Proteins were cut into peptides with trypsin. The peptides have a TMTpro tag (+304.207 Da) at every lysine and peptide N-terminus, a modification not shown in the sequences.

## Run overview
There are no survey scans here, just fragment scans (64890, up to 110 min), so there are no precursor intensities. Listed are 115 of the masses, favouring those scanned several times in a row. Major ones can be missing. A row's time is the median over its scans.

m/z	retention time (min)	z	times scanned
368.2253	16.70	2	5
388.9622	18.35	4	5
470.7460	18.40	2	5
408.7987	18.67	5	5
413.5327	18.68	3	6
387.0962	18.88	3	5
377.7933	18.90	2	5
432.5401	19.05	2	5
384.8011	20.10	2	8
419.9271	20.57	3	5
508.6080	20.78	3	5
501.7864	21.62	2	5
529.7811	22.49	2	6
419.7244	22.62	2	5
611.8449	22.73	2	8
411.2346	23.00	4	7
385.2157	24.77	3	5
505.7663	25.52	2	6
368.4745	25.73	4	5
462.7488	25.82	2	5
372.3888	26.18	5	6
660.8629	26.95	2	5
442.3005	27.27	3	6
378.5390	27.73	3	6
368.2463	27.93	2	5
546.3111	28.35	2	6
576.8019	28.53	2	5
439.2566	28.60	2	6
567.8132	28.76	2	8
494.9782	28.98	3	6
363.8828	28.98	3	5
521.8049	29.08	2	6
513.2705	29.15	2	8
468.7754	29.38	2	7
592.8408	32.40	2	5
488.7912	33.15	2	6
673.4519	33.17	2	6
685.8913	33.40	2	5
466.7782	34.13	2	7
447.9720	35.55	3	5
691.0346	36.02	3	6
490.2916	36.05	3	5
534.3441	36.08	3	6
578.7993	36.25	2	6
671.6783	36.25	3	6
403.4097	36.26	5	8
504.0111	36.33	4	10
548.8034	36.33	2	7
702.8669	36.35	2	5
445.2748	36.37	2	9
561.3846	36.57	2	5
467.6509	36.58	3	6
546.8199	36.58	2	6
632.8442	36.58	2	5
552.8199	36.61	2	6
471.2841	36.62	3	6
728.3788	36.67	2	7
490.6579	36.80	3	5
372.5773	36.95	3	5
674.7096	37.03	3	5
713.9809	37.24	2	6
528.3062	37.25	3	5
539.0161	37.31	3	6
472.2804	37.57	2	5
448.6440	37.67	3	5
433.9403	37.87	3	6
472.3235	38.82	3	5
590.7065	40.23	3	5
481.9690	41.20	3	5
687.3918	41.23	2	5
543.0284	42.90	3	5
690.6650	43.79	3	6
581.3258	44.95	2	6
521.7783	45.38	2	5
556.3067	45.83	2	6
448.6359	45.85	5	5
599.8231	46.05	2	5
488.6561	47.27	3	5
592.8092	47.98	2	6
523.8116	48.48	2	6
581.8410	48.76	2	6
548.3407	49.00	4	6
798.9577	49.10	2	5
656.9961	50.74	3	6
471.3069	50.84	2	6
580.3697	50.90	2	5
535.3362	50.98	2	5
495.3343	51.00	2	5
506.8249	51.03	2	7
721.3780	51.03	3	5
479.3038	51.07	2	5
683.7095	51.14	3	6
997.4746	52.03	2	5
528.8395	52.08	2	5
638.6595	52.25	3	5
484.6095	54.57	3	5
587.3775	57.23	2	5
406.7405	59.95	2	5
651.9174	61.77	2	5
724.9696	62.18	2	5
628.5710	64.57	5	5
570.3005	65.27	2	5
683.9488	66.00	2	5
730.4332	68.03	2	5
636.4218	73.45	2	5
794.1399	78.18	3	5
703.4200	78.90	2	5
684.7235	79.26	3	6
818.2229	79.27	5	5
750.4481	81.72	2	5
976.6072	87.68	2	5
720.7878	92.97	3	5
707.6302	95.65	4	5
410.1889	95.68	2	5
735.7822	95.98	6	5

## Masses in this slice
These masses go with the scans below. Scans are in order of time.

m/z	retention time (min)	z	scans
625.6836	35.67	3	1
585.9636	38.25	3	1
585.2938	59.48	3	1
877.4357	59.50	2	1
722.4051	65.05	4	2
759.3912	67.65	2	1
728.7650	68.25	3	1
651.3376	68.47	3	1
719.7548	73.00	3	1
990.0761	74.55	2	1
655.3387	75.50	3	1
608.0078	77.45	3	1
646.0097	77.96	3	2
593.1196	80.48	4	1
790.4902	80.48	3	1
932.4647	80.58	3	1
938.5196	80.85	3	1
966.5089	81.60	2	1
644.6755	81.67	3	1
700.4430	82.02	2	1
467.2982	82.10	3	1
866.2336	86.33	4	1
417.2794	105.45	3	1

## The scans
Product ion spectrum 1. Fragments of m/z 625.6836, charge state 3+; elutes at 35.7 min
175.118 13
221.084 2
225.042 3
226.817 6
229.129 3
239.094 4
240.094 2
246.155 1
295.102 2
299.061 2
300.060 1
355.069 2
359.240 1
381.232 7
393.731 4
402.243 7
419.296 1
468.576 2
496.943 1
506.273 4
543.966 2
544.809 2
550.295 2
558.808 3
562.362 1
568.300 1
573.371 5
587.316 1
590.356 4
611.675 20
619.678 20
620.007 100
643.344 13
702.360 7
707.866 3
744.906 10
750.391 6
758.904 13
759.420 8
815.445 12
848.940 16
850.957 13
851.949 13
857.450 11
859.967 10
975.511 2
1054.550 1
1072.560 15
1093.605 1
Ranking: {"REGRPSEGETLIAR": 0.99}
Explained peaks:
  175.12 y(1)+
  229.13 y(2)-NH3+
  246.16 y(2)+
  359.24 y(3)+
  393.73 b(4)-NH3++
  402.24 b(4)++
  550.30 b(7)-NH3++
  558.81 b(7)++
  562.36 a(2)+
  573.37 y(5)+
  587.32 b(8)++
  590.36 b(2)+
  619.68 parent-H2O+++
  620.01 parent-NH3+++
  643.34 y(12)++
  702.36 b(10)++
  707.87 y(13)++
  750.39 b(11)-NH3++
  758.90 b(11)++
  815.45 b(12)++
  850.96 b(13)++
  975.51 y(9)+
  1054.55 y(10)-H2O+
  1072.56 y(10)+

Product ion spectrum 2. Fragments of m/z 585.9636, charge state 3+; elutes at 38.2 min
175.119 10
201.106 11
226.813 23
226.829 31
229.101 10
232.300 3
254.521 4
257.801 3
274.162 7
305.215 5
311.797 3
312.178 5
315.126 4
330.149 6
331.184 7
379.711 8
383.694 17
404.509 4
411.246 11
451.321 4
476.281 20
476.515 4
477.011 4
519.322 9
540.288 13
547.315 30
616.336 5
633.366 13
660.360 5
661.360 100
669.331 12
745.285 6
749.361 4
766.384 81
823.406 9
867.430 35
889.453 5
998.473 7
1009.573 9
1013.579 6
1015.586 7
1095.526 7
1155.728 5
Ranking: {"NGANPMTPEEVHR": 0.99}
Explained peaks:
  175.12 y(1)+
  201.11 internal PM-CO
  229.10 internal PM
  305.22 whole tag
  312.18 y(2)+
  330.15 internal PMT
  383.69 y(6)++
  411.25 y(3)+
  476.28 b(2)+
  519.32 a(3)+
  540.29 y(4)+
  547.32 b(3)+
  633.37 a(4)+
  661.36 b(4)+
  669.33 y(5)+
  749.36 y(6)-NH3+
  766.38 y(6)+
  867.43 y(7)+
  889.45 b(6)+
  998.47 y(8)+
  1095.53 y(9)+

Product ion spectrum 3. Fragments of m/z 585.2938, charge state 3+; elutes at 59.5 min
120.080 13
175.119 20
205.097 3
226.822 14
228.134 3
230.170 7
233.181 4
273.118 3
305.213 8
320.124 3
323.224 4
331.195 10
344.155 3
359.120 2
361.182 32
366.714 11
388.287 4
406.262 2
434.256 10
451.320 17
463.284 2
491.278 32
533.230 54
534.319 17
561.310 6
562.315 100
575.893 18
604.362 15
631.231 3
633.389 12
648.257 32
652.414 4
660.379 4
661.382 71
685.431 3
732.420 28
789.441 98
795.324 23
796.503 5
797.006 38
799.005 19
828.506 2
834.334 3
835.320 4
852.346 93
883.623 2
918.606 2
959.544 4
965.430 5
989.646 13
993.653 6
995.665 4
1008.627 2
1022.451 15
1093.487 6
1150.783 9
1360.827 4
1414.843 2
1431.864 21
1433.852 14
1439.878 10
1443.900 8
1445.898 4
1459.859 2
Ranking: {"EGAVAGIGFDGDADR": 0.99}
Explained peaks:
  120.08 Imm-F
  175.12 y(1)+
  205.10 internal GF
  228.13 internal GAV
  273.12 y(2)-NH3+
  305.21 whole tag
  320.12 internal GFD
  344.16 y(3)-NH3+
  359.12 internal DGDA
  361.18 y(3)+
  406.26 a(1)+
  434.26 b(1)+
  463.28 a(2)+
  491.28 b(2)+
  533.23 y(5)+
  534.32 a(3)+
  562.32 b(3)+
  631.23 y(6)-NH3+
  633.39 a(4)+
  648.26 y(6)+
  661.38 b(4)+
  732.42 b(5)+
  789.44 b(6)+
  795.32 y(7)+
  834.33 y(8)-H2O+
  835.32 y(8)-NH3+
  852.35 y(8)+
  959.54 b(8)+
  965.43 y(9)+
  1022.45 y(10)+
  1093.49 y(11)+

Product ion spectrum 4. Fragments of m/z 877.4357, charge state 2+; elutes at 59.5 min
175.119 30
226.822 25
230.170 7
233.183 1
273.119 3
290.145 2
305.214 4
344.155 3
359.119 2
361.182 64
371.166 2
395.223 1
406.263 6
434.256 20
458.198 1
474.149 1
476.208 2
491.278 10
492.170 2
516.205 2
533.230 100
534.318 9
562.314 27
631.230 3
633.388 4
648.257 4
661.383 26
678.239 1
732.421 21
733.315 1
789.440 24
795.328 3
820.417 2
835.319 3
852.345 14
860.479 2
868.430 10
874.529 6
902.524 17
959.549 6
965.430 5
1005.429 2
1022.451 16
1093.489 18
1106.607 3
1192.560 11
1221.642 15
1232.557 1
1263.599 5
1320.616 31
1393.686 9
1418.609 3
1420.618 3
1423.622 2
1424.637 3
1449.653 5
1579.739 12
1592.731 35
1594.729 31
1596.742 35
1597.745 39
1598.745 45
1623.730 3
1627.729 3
The same neutral mass as scan 3, at another charge and at about the same time. Recurring here: that scan's y(3)+, y(5)+, y(6)+, y(7)+, y(8)+, y(9)+, y(10)+ and y(11)+.
Ranking: {"EGAVAGIGFDGDADR": 0.99}
Explained peaks:
  175.12 y(1)+
  273.12 y(2)-NH3+
  290.15 y(2)+
  305.21 whole tag
  344.16 y(3)-NH3+
  359.12 internal DGDA
  361.18 y(3)+
  406.26 a(1)+
  434.26 b(1)+
  458.20 y(4)-H2O+
  476.21 y(4)+
  491.28 b(2)+
  516.21 y(5)-NH3+
  533.23 y(5)+
  534.32 a(3)+
  562.31 b(3)+
  631.23 y(6)-NH3+
  633.39 a(4)+
  648.26 y(6)+
  661.38 b(4)+
  732.42 b(5)+
  789.44 b(6)+
  795.33 y(7)+
  835.32 y(8)-NH3+
  852.35 y(8)+
  868.43 parent-H2O++
  874.53 a(7)+
  902.52 b(7)+
  959.55 b(8)+
  965.43 y(9)+
  1005.43 y(10)-NH3+
  1022.45 y(10)+
  1093.49 y(11)+
  1106.61 b(9)+
  1192.56 y(12)+
  1221.64 b(10)+
  1263.60 y(13)+
  1320.62 y(14)+
  1393.69 b(12)+
  1579.74 b(14)+

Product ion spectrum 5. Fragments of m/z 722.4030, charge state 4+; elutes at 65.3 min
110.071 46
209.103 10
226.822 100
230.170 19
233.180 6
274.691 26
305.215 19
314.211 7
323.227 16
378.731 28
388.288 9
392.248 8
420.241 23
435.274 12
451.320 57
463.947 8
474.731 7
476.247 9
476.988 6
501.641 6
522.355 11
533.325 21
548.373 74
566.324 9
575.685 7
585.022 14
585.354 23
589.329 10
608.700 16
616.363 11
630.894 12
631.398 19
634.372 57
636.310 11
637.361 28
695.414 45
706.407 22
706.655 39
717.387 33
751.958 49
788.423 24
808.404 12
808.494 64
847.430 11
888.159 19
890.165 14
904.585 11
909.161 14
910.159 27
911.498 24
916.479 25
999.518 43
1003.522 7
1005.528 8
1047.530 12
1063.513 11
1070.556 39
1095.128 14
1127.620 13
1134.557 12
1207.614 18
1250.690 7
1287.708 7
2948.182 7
Ranking: {"DLTPPKEILHAM[Oxidation]QAQITAER": 0.99}
Explained peaks:
  110.07 Imm-H
  305.22 whole tag
  392.25 a(1)+
  420.24 b(1)+
  435.27 internal ILHA
  476.25 y(4)+
  533.33 b(2)+
  585.02 b(10)+++
  585.35 b(10)+++ iso1
  589.33 y(5)+
  608.70 b(11)+++
  616.36 b(3)-H2O+
  630.89 b(6)++
  631.40 b(6)++ iso1
  634.37 b(3)+
  636.31 y(11)++
  695.41 b(7)++
  706.41 parent-CH4SO++++
  706.66 parent-CH4SO++++ iso1
  717.39 y(6)+
  751.96 b(8)++
  788.42 y(7)+
  808.49 b(9)++
  916.48 y(8)+
  999.52 y(9)-CH4SO+
  1063.51 y(9)+
  1070.56 y(10)-CH4SO+
  1134.56 y(10)+
  1207.61 y(11)-CH4SO+

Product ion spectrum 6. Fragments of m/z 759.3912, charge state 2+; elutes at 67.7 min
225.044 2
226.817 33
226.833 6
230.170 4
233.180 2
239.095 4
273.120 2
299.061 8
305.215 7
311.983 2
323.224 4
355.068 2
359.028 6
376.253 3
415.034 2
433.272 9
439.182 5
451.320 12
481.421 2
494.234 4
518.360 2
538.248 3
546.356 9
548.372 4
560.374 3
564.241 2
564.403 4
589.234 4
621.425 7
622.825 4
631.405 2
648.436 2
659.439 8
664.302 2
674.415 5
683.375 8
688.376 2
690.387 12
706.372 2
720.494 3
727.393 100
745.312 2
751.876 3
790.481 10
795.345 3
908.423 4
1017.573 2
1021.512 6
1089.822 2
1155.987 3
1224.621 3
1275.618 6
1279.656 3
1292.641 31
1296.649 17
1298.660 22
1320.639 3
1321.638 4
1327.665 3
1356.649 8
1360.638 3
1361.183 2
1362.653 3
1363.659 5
Ranking: {"QLLMM[Oxidation]SGFDR": 0.85}
Explained peaks:
  273.12 y(2)-NH3+
  305.22 whole tag
  433.27 b(1)+
  494.23 y(4)+
  518.36 a(2)+
  546.36 b(2)+
  564.24 y(5)-NH3+
  659.44 b(3)+
  664.30 y(6)-CH4SO+
  727.39 parent-CH4SO++
  790.48 b(4)+
  795.35 y(7)-CH4SO+
  908.42 y(8)-CH4SO+
  1017.57 b(7)-CH4SO+
  1021.51 y(9)-CH4SO+

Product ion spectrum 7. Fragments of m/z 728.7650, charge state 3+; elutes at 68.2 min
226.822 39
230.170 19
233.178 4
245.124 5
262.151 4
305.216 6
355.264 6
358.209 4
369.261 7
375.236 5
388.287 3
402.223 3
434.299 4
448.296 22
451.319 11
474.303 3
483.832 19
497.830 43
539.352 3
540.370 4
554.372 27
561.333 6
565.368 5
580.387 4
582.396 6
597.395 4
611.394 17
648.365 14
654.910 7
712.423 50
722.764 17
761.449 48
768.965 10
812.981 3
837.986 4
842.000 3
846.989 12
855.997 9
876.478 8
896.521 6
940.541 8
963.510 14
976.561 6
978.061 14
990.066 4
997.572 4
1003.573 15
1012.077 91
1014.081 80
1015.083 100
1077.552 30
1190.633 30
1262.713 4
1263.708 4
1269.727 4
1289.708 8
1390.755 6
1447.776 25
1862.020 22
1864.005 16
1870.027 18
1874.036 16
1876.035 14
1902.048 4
Ranking: {"KGTVLNSDISSVISR": 0.99}
Explained peaks:
  245.12 y(2)-NH3+
  262.15 y(2)+
  305.22 whole tag
  358.21 y(3)-NH3+
  369.26 b(1)++
  375.24 y(3)+
  448.30 b(3)++
  474.30 y(4)+
  497.83 b(4)++
  554.37 b(5)++
  561.33 y(5)+
  611.39 b(6)++
  648.37 y(6)+
  654.91 b(7)++
  712.42 b(8)++
  722.76 parent-H2O+++
  761.45 y(7)+
  768.97 b(9)++
  846.99 b(11)-H2O++
  856.00 b(11)++
  876.48 y(8)+
  896.52 b(12)-H2O++
  963.51 y(9)+
  1077.55 y(10)+
  1190.63 y(11)+
  1289.71 y(12)+
  1390.76 y(13)+
  1447.78 y(14)+

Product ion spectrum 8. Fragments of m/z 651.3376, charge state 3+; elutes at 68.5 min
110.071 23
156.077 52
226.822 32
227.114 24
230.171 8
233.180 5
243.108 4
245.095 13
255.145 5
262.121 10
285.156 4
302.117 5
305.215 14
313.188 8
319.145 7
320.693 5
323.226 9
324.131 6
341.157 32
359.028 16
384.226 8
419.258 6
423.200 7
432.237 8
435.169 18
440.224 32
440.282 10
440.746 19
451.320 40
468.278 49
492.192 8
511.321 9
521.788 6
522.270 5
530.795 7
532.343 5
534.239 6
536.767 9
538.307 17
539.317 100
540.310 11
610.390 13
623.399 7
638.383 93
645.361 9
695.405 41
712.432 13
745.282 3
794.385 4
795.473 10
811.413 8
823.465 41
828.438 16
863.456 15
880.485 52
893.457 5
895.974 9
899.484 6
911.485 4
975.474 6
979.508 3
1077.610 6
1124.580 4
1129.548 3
Ranking: {"YAVGQGPM[Oxidation]W[Trp->Kynurenin]VVVNAH": 0.85}
Explained peaks:
  110.07 Imm-H
  156.08 y(1)+
  227.11 y(2)+
  243.11 internal GQG
  245.10 internal PM[Oxidation]
  285.16 internal VGQ
  302.12 internal GPM[Oxidation]
  305.22 whole tag
  313.19 internal VVN
  324.13 y(3)-NH3+
  341.16 y(3)+
  384.23 internal VVNA
  423.20 y(4)-NH3+
  435.17 internal PM[Oxidation]W[Trp->Kynurenin]
  440.22 y(4)+
  440.28 a(1)+
  468.28 b(1)+
  492.19 internal GPM[Oxidation]W[Trp->Kynurenin]
  511.32 a(2)+
  522.27 y(5)-NH3+
  534.24 internal PM[Oxidation]W[Trp->Kynurenin]V
  536.77 y(9)++
  539.32 b(2)+
  610.39 a(3)+
  638.38 b(3)+
  695.41 b(4)+
  795.47 a(5)+
  811.41 y(7)-NH3+
  823.47 b(5)+
  828.44 y(7)+
  863.46 b(6)-NH3+
  880.49 b(6)+
  975.47 y(8)+
  1124.58 b(8)+
  1129.55 y(10)+

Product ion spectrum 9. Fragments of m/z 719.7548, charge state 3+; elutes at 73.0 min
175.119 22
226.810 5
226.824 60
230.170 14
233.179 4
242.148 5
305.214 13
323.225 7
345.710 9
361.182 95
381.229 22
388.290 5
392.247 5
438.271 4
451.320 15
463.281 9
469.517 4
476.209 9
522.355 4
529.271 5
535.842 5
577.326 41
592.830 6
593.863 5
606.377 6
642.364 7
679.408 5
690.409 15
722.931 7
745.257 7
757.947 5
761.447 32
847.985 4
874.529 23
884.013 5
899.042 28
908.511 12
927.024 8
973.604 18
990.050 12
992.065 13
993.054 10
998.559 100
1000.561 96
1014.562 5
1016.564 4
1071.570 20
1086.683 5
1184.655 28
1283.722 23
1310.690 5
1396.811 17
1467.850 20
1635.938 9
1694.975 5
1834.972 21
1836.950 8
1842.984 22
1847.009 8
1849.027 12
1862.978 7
Ranking: {"SANIALVLYKDGER": 0.99}
Explained peaks:
  175.12 y(1)+
  305.21 whole tag
  361.18 y(3)+
  392.25 b(1)+
  463.28 b(2)+
  476.21 y(4)+
  577.33 b(3)+
  592.83 y(7)++
  642.36 y(8)++
  690.41 b(4)+
  761.45 b(5)+
  847.99 y(12)++
  874.53 b(6)+
  899.04 b(11)++
  908.51 y(5)+
  973.60 b(7)+
  992.07 b(13)++
  1071.57 y(6)+
  1086.68 b(8)+
  1184.66 y(7)+
  1283.72 y(8)+
  1396.81 y(9)+
  1467.85 y(10)+
  1694.98 y(12)+

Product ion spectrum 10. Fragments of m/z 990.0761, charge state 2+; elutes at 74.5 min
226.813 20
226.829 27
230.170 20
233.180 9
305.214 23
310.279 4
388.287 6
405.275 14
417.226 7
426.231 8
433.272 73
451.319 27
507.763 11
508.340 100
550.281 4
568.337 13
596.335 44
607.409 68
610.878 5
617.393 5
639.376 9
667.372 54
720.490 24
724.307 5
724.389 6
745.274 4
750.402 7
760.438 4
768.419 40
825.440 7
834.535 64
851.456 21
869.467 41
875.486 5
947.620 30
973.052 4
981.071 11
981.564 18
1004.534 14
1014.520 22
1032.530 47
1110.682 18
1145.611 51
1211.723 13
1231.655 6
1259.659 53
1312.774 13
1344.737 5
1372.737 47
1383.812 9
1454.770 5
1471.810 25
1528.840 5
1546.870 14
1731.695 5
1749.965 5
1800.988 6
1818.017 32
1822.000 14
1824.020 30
Ranking: {"QYATTYINIVGK": 0.99}
Explained peaks:
  305.21 whole tag
  405.28 a(1)+
  433.27 b(1)+
  451.32 y(1)+
  508.34 y(2)+
  568.34 a(2)+
  596.34 b(2)+
  607.41 y(3)+
  639.38 a(3)+
  667.37 b(3)+
  720.49 y(4)+
  750.40 b(4)-H2O+
  768.42 b(4)+
  834.54 y(5)+
  851.46 b(5)-H2O+
  869.47 b(5)+
  947.62 y(6)+
  981.07 parent-H2O++
  981.56 parent-NH3++
  1004.53 a(6)+
  1014.52 b(6)-H2O+
  1032.53 b(6)+
  1110.68 y(7)+
  1145.61 b(7)+
  1211.72 y(8)+
  1231.66 a(8)+
  1259.66 b(8)+
  1312.77 y(9)+
  1344.74 a(9)+
  1372.74 b(9)+
  1383.81 y(10)+
  1454.77 b(10)-NH3+
  1471.81 b(10)+
  1528.84 b(11)+
  1546.87 y(11)+

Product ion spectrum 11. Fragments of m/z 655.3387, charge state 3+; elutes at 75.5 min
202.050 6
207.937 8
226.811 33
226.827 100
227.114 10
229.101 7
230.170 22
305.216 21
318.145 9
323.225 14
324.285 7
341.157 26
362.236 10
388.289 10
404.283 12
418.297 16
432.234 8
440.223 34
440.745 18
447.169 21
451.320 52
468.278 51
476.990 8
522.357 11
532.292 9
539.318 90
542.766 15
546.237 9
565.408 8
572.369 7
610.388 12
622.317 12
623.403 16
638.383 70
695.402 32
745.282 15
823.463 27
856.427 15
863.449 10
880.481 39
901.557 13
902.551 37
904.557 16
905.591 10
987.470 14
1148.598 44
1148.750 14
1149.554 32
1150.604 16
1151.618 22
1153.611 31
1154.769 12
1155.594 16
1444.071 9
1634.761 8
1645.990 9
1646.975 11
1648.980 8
Against scan 8, the neutral mass is about 12.00 Da heavier. Shared peaks include scan 8's b(2)+, b(3)+, b(4)+, b(5)+, b(6)+, y(2)+, y(3)+ and y(4)+. Moved by the same mass, divided by the ion's charge: scan 8's y(8)+ to 987.47, y(9)++ to 542.77.
Ranking: {"YAVGQGPMW[Dioxidation]VVVNAH": 0.85}
Explained peaks:
  227.11 y(2)+
  305.22 whole tag
  341.16 y(3)+
  440.22 y(4)+
  447.17 internal PMW[Dioxidation]
  468.28 b(1)+
  539.32 b(2)+
  542.77 y(9)++
  546.24 internal PMW[Dioxidation]V
  610.39 a(3)+
  638.38 b(3)+
  695.40 b(4)+
  823.46 b(5)+
  856.43 y(7)+
  863.45 b(6)-NH3+
  880.48 b(6)+
  987.47 y(8)+

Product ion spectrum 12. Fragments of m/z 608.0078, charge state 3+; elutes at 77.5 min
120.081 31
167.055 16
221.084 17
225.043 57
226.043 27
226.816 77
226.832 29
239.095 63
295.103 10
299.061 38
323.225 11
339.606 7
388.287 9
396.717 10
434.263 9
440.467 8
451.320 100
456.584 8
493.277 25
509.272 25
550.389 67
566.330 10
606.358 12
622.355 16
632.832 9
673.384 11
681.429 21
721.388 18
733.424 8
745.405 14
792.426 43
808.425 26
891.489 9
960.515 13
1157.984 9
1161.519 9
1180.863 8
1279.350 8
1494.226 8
Ranking: {"GMIN[Deamidated]AVSFM[Oxidation]VK": 0.99}
Explained peaks:
  120.08 Imm-F
  451.32 y(1)+
  493.28 b(2)+
  550.39 y(2)+
  606.36 b(3)+
  721.39 b(4)+
  792.43 b(5)+
  891.49 b(6)+
  960.52 b(7)-H2O+

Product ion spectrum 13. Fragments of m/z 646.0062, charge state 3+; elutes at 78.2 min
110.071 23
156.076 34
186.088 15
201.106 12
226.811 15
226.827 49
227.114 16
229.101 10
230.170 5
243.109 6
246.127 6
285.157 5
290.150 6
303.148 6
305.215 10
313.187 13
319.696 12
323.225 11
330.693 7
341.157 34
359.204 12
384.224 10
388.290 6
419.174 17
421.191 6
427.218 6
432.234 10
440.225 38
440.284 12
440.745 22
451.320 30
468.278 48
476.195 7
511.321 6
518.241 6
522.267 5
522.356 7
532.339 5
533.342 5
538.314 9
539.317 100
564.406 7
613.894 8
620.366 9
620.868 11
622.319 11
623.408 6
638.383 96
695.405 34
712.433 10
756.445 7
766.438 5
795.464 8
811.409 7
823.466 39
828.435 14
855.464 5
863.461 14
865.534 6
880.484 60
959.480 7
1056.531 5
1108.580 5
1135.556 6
Compared with scan 8, this peptide measures about 15.99 Da lighter. The peaks in common include that scan's b(4)+, b(5)+, b(6)+, y(1)+, y(2)+, y(3)+, y(4)+ and y(7)+. Moved by the same mass: scan 8's b(8)+ to 1108.58, y(8)+ to 959.48.
Ranking: {"YAVGQGPMW[Trp->Kynurenin]VVVNAH": 0.85}
Explained peaks:
  110.07 Imm-H
  156.08 y(1)+
  186.09 internal GQ
  201.11 internal PM-CO
  227.11 y(2)+
  229.10 internal PM
  243.11 internal GQG
  285.16 internal VGQ
  290.15 internal W[Trp->Kynurenin]V
  305.22 whole tag
  313.19 internal VVN
  341.16 y(3)+
  384.22 internal VVNA
  419.17 internal PMW[Trp->Kynurenin]
  421.19 internal MW[Trp->Kynurenin]V
  440.23 y(4)+
  440.28 a(1)+
  468.28 b(1)+
  476.20 internal GPMW[Trp->Kynurenin]
  511.32 a(2)+
  518.24 internal PMW[Trp->Kynurenin]V
  522.27 y(5)-NH3+
  539.32 b(2)+
  638.38 b(3)+
  695.41 b(4)+
  795.46 a(5)+
  811.41 y(7)-NH3+
  823.47 b(5)+
  828.44 y(7)+
  863.46 b(6)-NH3+
  880.48 b(6)+
  959.48 y(8)+
  1056.53 y(9)+
  1108.58 b(8)+

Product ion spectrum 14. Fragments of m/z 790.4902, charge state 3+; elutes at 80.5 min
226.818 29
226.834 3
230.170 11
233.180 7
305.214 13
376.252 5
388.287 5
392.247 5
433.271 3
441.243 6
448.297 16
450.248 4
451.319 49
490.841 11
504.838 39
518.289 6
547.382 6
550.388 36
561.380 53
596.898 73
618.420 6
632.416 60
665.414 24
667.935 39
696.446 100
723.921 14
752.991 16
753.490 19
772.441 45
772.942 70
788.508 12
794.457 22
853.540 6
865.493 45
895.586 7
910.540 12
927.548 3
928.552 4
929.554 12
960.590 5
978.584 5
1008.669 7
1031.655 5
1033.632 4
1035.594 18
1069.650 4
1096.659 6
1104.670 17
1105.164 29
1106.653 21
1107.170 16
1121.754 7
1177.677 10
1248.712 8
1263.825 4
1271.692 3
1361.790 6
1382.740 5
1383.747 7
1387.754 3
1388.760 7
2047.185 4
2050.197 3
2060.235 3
Ranking: {"SKAILAAAGIAEDVK": 0.99}
Explained peaks:
  305.21 whole tag
  392.25 b(1)+
  448.30 b(3)++
  451.32 y(1)+
  504.84 b(4)++
  550.39 y(2)+
  561.38 b(5)++
  596.90 b(6)++
  632.42 b(7)++
  665.41 y(3)+
  667.94 b(8)++
  696.45 b(9)++
  752.99 b(10)++
  753.49 b(10)++ iso1
  788.51 b(11)++
  794.46 y(4)+
  865.49 y(5)+
  895.59 b(3)+
  910.54 b(13)++
  978.58 y(6)+
  1008.67 b(4)+
  1035.59 y(7)+
  1121.75 b(5)+
  1177.68 y(9)+
  1248.71 y(10)+
  1263.83 b(7)+
  1361.79 y(11)+

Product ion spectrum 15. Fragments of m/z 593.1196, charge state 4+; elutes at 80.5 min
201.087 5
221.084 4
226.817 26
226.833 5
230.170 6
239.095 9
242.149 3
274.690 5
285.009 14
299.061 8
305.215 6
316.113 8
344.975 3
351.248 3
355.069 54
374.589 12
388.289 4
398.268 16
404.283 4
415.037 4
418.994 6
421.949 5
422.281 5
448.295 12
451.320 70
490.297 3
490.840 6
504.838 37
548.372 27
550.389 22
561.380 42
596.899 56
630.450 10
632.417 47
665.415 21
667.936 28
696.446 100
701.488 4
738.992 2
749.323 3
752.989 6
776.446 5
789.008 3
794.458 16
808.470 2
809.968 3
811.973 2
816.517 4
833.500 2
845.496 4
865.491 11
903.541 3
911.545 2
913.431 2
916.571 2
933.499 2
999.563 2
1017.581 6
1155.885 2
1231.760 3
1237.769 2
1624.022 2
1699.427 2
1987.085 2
Same neutral mass as scan 14, at another charge and at about the same time. Recurring here: that scan's b(8)++, b(9)++, b(10)++, y(1)+, y(2)+, y(3)+, y(4)+ and y(5)+.
Ranking: {"SKAILAAAGIAEDVK": 0.99}
Explained peaks:
  201.09 internal AE
  242.15 internal AGI
  305.22 whole tag
  316.11 internal AED
  448.30 b(3)++
  451.32 y(1)+
  504.84 b(4)++
  550.39 y(2)+
  561.38 b(5)++
  596.90 b(6)++
  632.42 b(7)++
  665.42 y(3)+
  667.94 b(8)++
  696.45 b(9)++
  752.99 b(10)++
  776.45 y(4)-H2O+
  794.46 y(4)+
  865.49 y(5)+
  1017.58 y(7)-H2O+

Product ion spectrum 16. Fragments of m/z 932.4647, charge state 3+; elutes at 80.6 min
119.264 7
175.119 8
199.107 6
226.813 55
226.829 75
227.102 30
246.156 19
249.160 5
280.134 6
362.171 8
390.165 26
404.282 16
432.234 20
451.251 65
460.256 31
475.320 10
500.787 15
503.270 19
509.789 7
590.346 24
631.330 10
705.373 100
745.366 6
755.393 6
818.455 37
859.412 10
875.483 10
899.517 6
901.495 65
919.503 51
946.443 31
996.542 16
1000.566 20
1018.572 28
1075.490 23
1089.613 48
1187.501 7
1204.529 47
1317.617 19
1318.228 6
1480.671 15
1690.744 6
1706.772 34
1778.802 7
Ranking: {"VADDITVAPEYLEESNNQAWAR": 0.99}
Explained peaks:
  175.12 y(1)+
  199.11 internal PE-CO
  227.10 internal PE
  246.16 y(2)+
  390.17 internal PEY
  404.28 b(1)+
  432.23 y(3)+
  475.32 b(2)+
  503.27 y(4)+
  590.35 b(3)+
  631.33 y(5)+
  705.37 b(4)+
  745.37 y(6)+
  818.46 b(5)+
  859.41 y(7)+
  901.50 b(6)-H2O+
  919.50 b(6)+
  946.44 y(8)+
  1000.57 b(7)-H2O+
  1018.57 b(7)+
  1075.49 y(9)+
  1089.61 b(8)+
  1187.50 y(10)-NH3+
  1204.53 y(10)+
  1317.62 y(11)+
  1480.67 y(12)+
  1706.77 y(14)+

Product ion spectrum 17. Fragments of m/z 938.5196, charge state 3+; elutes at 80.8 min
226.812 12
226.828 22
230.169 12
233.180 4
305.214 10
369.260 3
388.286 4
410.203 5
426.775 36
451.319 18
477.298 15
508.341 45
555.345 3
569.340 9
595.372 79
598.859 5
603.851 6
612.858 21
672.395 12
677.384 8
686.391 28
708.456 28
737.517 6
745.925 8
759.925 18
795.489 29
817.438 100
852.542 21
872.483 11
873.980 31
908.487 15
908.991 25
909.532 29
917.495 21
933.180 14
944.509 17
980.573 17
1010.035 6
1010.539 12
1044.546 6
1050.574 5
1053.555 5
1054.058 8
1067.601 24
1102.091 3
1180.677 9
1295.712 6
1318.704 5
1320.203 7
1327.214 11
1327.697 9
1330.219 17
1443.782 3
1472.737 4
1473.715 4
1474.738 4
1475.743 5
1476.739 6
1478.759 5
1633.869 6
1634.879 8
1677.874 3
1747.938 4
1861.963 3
Ranking: {"KDTPSSFFDLSANSLSGK": 0.99}
Explained peaks:
  305.21 whole tag
  369.26 b(1)++
  426.78 b(2)++
  451.32 y(1)+
  477.30 b(3)++
  508.34 y(2)+
  569.34 b(5)++
  595.37 y(3)+
  603.85 b(6)-H2O++
  612.86 b(6)++
  677.38 b(7)-H2O++
  686.39 b(7)++
  708.46 y(4)+
  737.52 b(1)+
  759.93 b(8)++
  795.49 y(5)+
  817.44 b(9)++
  852.54 b(2)+
  873.98 b(10)++
  908.49 b(11)-H2O++
  908.99 b(11)-NH3++
  909.53 y(6)+
  917.50 b(11)++
  944.51 b(12)-NH3++
  980.57 y(7)+
  1010.04 b(13)++
  1010.54 b(13)++ iso1
  1044.55 b(14)-H2O++
  1050.57 y(8)-NH3+
  1053.56 b(14)++
  1054.06 b(14)++ iso1
  1067.60 y(8)+
  1180.68 y(9)+
  1295.71 y(10)+
  1633.87 b(9)+
  1634.88 b(9)+ iso1

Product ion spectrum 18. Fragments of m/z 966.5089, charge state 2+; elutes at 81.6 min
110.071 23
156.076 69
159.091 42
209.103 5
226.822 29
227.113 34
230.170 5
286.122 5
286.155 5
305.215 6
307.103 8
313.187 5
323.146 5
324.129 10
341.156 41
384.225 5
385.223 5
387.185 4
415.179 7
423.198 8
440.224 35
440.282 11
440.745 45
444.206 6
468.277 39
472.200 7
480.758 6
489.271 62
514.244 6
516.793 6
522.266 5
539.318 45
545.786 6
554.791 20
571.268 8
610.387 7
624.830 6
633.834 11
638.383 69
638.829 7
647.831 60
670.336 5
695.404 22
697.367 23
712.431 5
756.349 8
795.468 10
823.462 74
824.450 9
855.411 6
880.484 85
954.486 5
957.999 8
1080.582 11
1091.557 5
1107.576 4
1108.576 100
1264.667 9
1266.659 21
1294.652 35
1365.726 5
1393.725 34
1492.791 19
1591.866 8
Against scan 13, this peptide measures about 3.99 Da lighter. Shared peaks include scan 13's b(4)+, b(5)+, b(6)+, b(8)+, y(1)+, y(2)+, y(3)+ and y(4)+.
Ranking: {"YAVGQGPMWVVVNAH": 0.99}
Explained peaks:
  110.07 Imm-H
  156.08 y(1)+
  159.09 Imm-W
  209.10 y(2)-H2O+
  227.11 y(2)+
  286.12 internal GPM
  286.16 internal WV
  305.22 whole tag
  313.19 internal VVN
  323.15 y(3)-H2O+
  324.13 y(3)-NH3+
  341.16 y(3)+
  384.23 internal VVNA
  385.22 internal WVV
  415.18 internal PMW
  423.20 y(4)-NH3+
  440.22 y(4)+
  440.28 a(1)+
  468.28 b(1)+
  472.20 internal GPMW
  514.24 internal PMWV
  522.27 y(5)-NH3+
  539.32 b(2)+
  610.39 a(3)+
  638.38 b(3)+
  695.40 b(4)+
  795.47 a(5)+
  823.46 b(5)+
  880.48 b(6)+
  958.00 parent-NH3++
  1080.58 a(8)+
  1091.56 b(8)-NH3+
  1108.58 b(8)+
  1266.66 a(9)+
  1294.65 b(9)+
  1365.73 a(10)+
  1393.73 b(10)+
  1492.79 b(11)+
  1591.87 b(12)+

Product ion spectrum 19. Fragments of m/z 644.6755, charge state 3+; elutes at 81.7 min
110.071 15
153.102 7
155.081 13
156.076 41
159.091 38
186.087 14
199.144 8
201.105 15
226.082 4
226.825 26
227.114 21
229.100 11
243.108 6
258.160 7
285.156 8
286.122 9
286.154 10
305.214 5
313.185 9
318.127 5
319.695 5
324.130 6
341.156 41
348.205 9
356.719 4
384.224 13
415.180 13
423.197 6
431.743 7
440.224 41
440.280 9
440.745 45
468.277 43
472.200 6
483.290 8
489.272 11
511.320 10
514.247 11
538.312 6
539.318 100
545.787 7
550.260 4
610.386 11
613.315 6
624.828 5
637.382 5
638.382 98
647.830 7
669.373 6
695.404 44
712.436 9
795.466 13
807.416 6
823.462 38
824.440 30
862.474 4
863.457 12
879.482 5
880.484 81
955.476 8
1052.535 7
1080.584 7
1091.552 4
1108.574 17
Same neutral mass as scan 18, at another charge and at about the same time. The peaks in common include that scan's b(4)+, b(5)+, b(6)+, b(8)+, y(1)+, y(2)+, y(3)+ and y(4)+.
Ranking: {"YAVGQGPMWVVVNAH": 0.99}
Explained peaks:
  110.07 Imm-H
  155.08 internal GP
  156.08 y(1)+
  159.09 Imm-W
  186.09 internal GQ
  199.14 internal VV
  201.11 internal PM-CO
  227.11 y(2)+
  229.10 internal PM
  243.11 internal GQG
  258.16 internal WV-CO
  285.16 internal VGQ
  286.12 internal GPM
  286.15 internal WV
  305.21 whole tag
  313.19 internal VVN
  318.13 internal MW
  324.13 y(3)-NH3+
  341.16 y(3)+
  384.22 internal VVNA
  415.18 internal PMW
  423.20 y(4)-NH3+
  440.22 y(4)+
  440.28 a(1)+
  468.28 b(1)+
  472.20 internal GPMW
  511.32 a(2)+
  514.25 internal PMWV
  539.32 b(2)+
  610.39 a(3)+
  613.32 internal PMWVV
  638.38 b(3)+
  695.40 b(4)+
  795.47 a(5)+
  807.42 y(7)-NH3+
  823.46 b(5)+
  824.44 y(7)+
  862.47 b(6)-H2O+
  863.46 b(6)-NH3+
  880.48 b(6)+
  955.48 y(8)+
  1052.54 y(9)+
  1080.58 a(8)+
  1091.55 b(8)-NH3+
  1108.57 b(8)+

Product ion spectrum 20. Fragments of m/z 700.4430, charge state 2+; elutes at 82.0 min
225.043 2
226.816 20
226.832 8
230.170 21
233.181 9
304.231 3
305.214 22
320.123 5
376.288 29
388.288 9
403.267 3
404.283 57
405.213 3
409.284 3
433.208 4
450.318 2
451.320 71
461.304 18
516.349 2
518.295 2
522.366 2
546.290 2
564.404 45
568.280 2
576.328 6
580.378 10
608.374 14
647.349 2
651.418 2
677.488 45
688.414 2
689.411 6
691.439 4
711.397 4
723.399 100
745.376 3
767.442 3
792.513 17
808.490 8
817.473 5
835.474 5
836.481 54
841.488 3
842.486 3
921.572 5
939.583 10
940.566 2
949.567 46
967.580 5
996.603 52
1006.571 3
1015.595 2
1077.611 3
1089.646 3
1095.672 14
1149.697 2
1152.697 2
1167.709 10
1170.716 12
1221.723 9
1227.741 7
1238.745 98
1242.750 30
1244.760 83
Ranking: {"VGFDILK": 0.99}
Explained peaks:
  305.21 whole tag
  320.12 internal GFD
  376.29 a(1)+
  404.28 b(1)+
  433.21 internal GFDI
  451.32 y(1)+
  461.30 b(2)+
  564.40 y(2)+
  580.38 a(3)+
  608.37 b(3)+
  677.49 y(3)+
  691.44 parent-H2O++
  723.40 b(4)+
  792.51 y(4)+
  808.49 a(5)+
  836.48 b(5)+
  921.57 y(5)-H2O+
  939.58 y(5)+
  949.57 b(6)+
  996.60 y(6)+

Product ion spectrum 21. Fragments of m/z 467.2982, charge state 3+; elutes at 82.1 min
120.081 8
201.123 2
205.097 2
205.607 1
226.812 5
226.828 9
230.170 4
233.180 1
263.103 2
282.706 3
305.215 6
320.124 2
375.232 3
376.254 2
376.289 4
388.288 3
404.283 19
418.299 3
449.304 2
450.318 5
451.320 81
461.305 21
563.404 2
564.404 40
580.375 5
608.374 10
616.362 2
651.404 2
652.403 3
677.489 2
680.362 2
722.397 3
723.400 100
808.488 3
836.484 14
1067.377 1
Same neutral mass as scan 20, at another charge and at about the same time. Recurring here: scan 20's b(1)+, b(2)+, b(3)+, b(4)+, b(5)+, y(1)+, y(2)+ and y(3)+.
Ranking: {"VGFDILK": 0.95}
Explained peaks:
  120.08 Imm-F
  205.10 internal GF
  263.10 internal FD
  282.71 y(2)++
  305.22 whole tag
  320.12 internal GFD
  376.29 a(1)+
  404.28 b(1)+
  451.32 y(1)+
  461.31 b(2)+
  564.40 y(2)+
  580.38 a(3)+
  608.37 b(3)+
  677.49 y(3)+
  723.40 b(4)+
  808.49 a(5)+
  836.48 b(5)+

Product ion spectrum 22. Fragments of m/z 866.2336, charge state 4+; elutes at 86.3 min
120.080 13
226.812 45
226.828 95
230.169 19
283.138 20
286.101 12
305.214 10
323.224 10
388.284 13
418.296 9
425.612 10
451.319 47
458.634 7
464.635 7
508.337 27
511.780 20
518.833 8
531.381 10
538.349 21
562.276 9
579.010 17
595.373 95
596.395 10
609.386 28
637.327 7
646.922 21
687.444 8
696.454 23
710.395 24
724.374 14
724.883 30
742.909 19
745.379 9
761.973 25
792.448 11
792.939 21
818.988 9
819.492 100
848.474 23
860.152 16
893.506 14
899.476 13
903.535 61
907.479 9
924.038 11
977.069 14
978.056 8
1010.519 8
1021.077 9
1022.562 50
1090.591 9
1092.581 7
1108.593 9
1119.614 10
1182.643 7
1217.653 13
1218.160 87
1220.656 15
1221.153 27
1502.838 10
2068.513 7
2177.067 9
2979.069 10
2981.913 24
Ranking: {"ILKVETVMDPAFSESAIPGQMASK": 0.99}
Explained peaks:
  120.08 Imm-F
  283.14 internal PGQ
  305.21 whole tag
  418.30 b(1)+
  451.32 y(1)+
  511.78 y(7)++
  531.38 b(2)+
  538.35 y(2)+
  596.40 b(5)++
  609.39 y(3)+
  646.92 b(6)++
  687.44 b(7)-H2O++
  696.45 b(7)++
  761.97 b(8)++
  819.49 b(9)++
  903.54 b(11)++
  977.07 b(12)++
  1022.56 y(7)+
  1119.61 b(15)-H2O++

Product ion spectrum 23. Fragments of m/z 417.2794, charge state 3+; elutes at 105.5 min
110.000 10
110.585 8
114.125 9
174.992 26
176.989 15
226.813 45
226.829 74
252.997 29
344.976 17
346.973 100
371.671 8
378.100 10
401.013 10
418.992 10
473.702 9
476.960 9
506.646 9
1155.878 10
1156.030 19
Ranking: no confident match

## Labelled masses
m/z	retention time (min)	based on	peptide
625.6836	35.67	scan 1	REGRPSEGETLIAR
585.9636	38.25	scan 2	NGANPMTPEEVHR
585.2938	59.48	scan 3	EGAVAGIGFDGDADR
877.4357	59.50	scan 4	EGAVAGIGFDGDADR
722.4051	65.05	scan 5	DLTPPKEILHAM[Oxidation]QAQITAER
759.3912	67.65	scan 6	QLLMM[Oxidation]SGFDR
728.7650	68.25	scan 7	KGTVLNSDISSVISR
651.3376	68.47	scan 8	YAVGQGPM[Oxidation]W[Trp->Kynurenin]VVVNAH
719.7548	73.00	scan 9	SANIALVLYKDGER
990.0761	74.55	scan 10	QYATTYINIVGK
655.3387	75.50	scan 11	YAVGQGPMW[Dioxidation]VVVNAH
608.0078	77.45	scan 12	GMIN[Deamidated]AVSFM[Oxidation]VK
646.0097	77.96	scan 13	YAVGQGPMW[Trp->Kynurenin]VVVNAH
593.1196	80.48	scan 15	SKAILAAAGIAEDVK
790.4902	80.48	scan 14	SKAILAAAGIAEDVK
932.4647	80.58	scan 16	VADDITVAPEYLEESNNQAWAR
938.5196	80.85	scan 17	KDTPSSFFDLSANSLSGK
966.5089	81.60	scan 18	YAVGQGPMWVVVNAH
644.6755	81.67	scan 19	YAVGQGPMWVVVNAH
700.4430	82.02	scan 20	VGFDILK
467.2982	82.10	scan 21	VGFDILK
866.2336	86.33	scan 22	ILKVETVMDPAFSESAIPGQMASK
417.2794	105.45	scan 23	unlabelled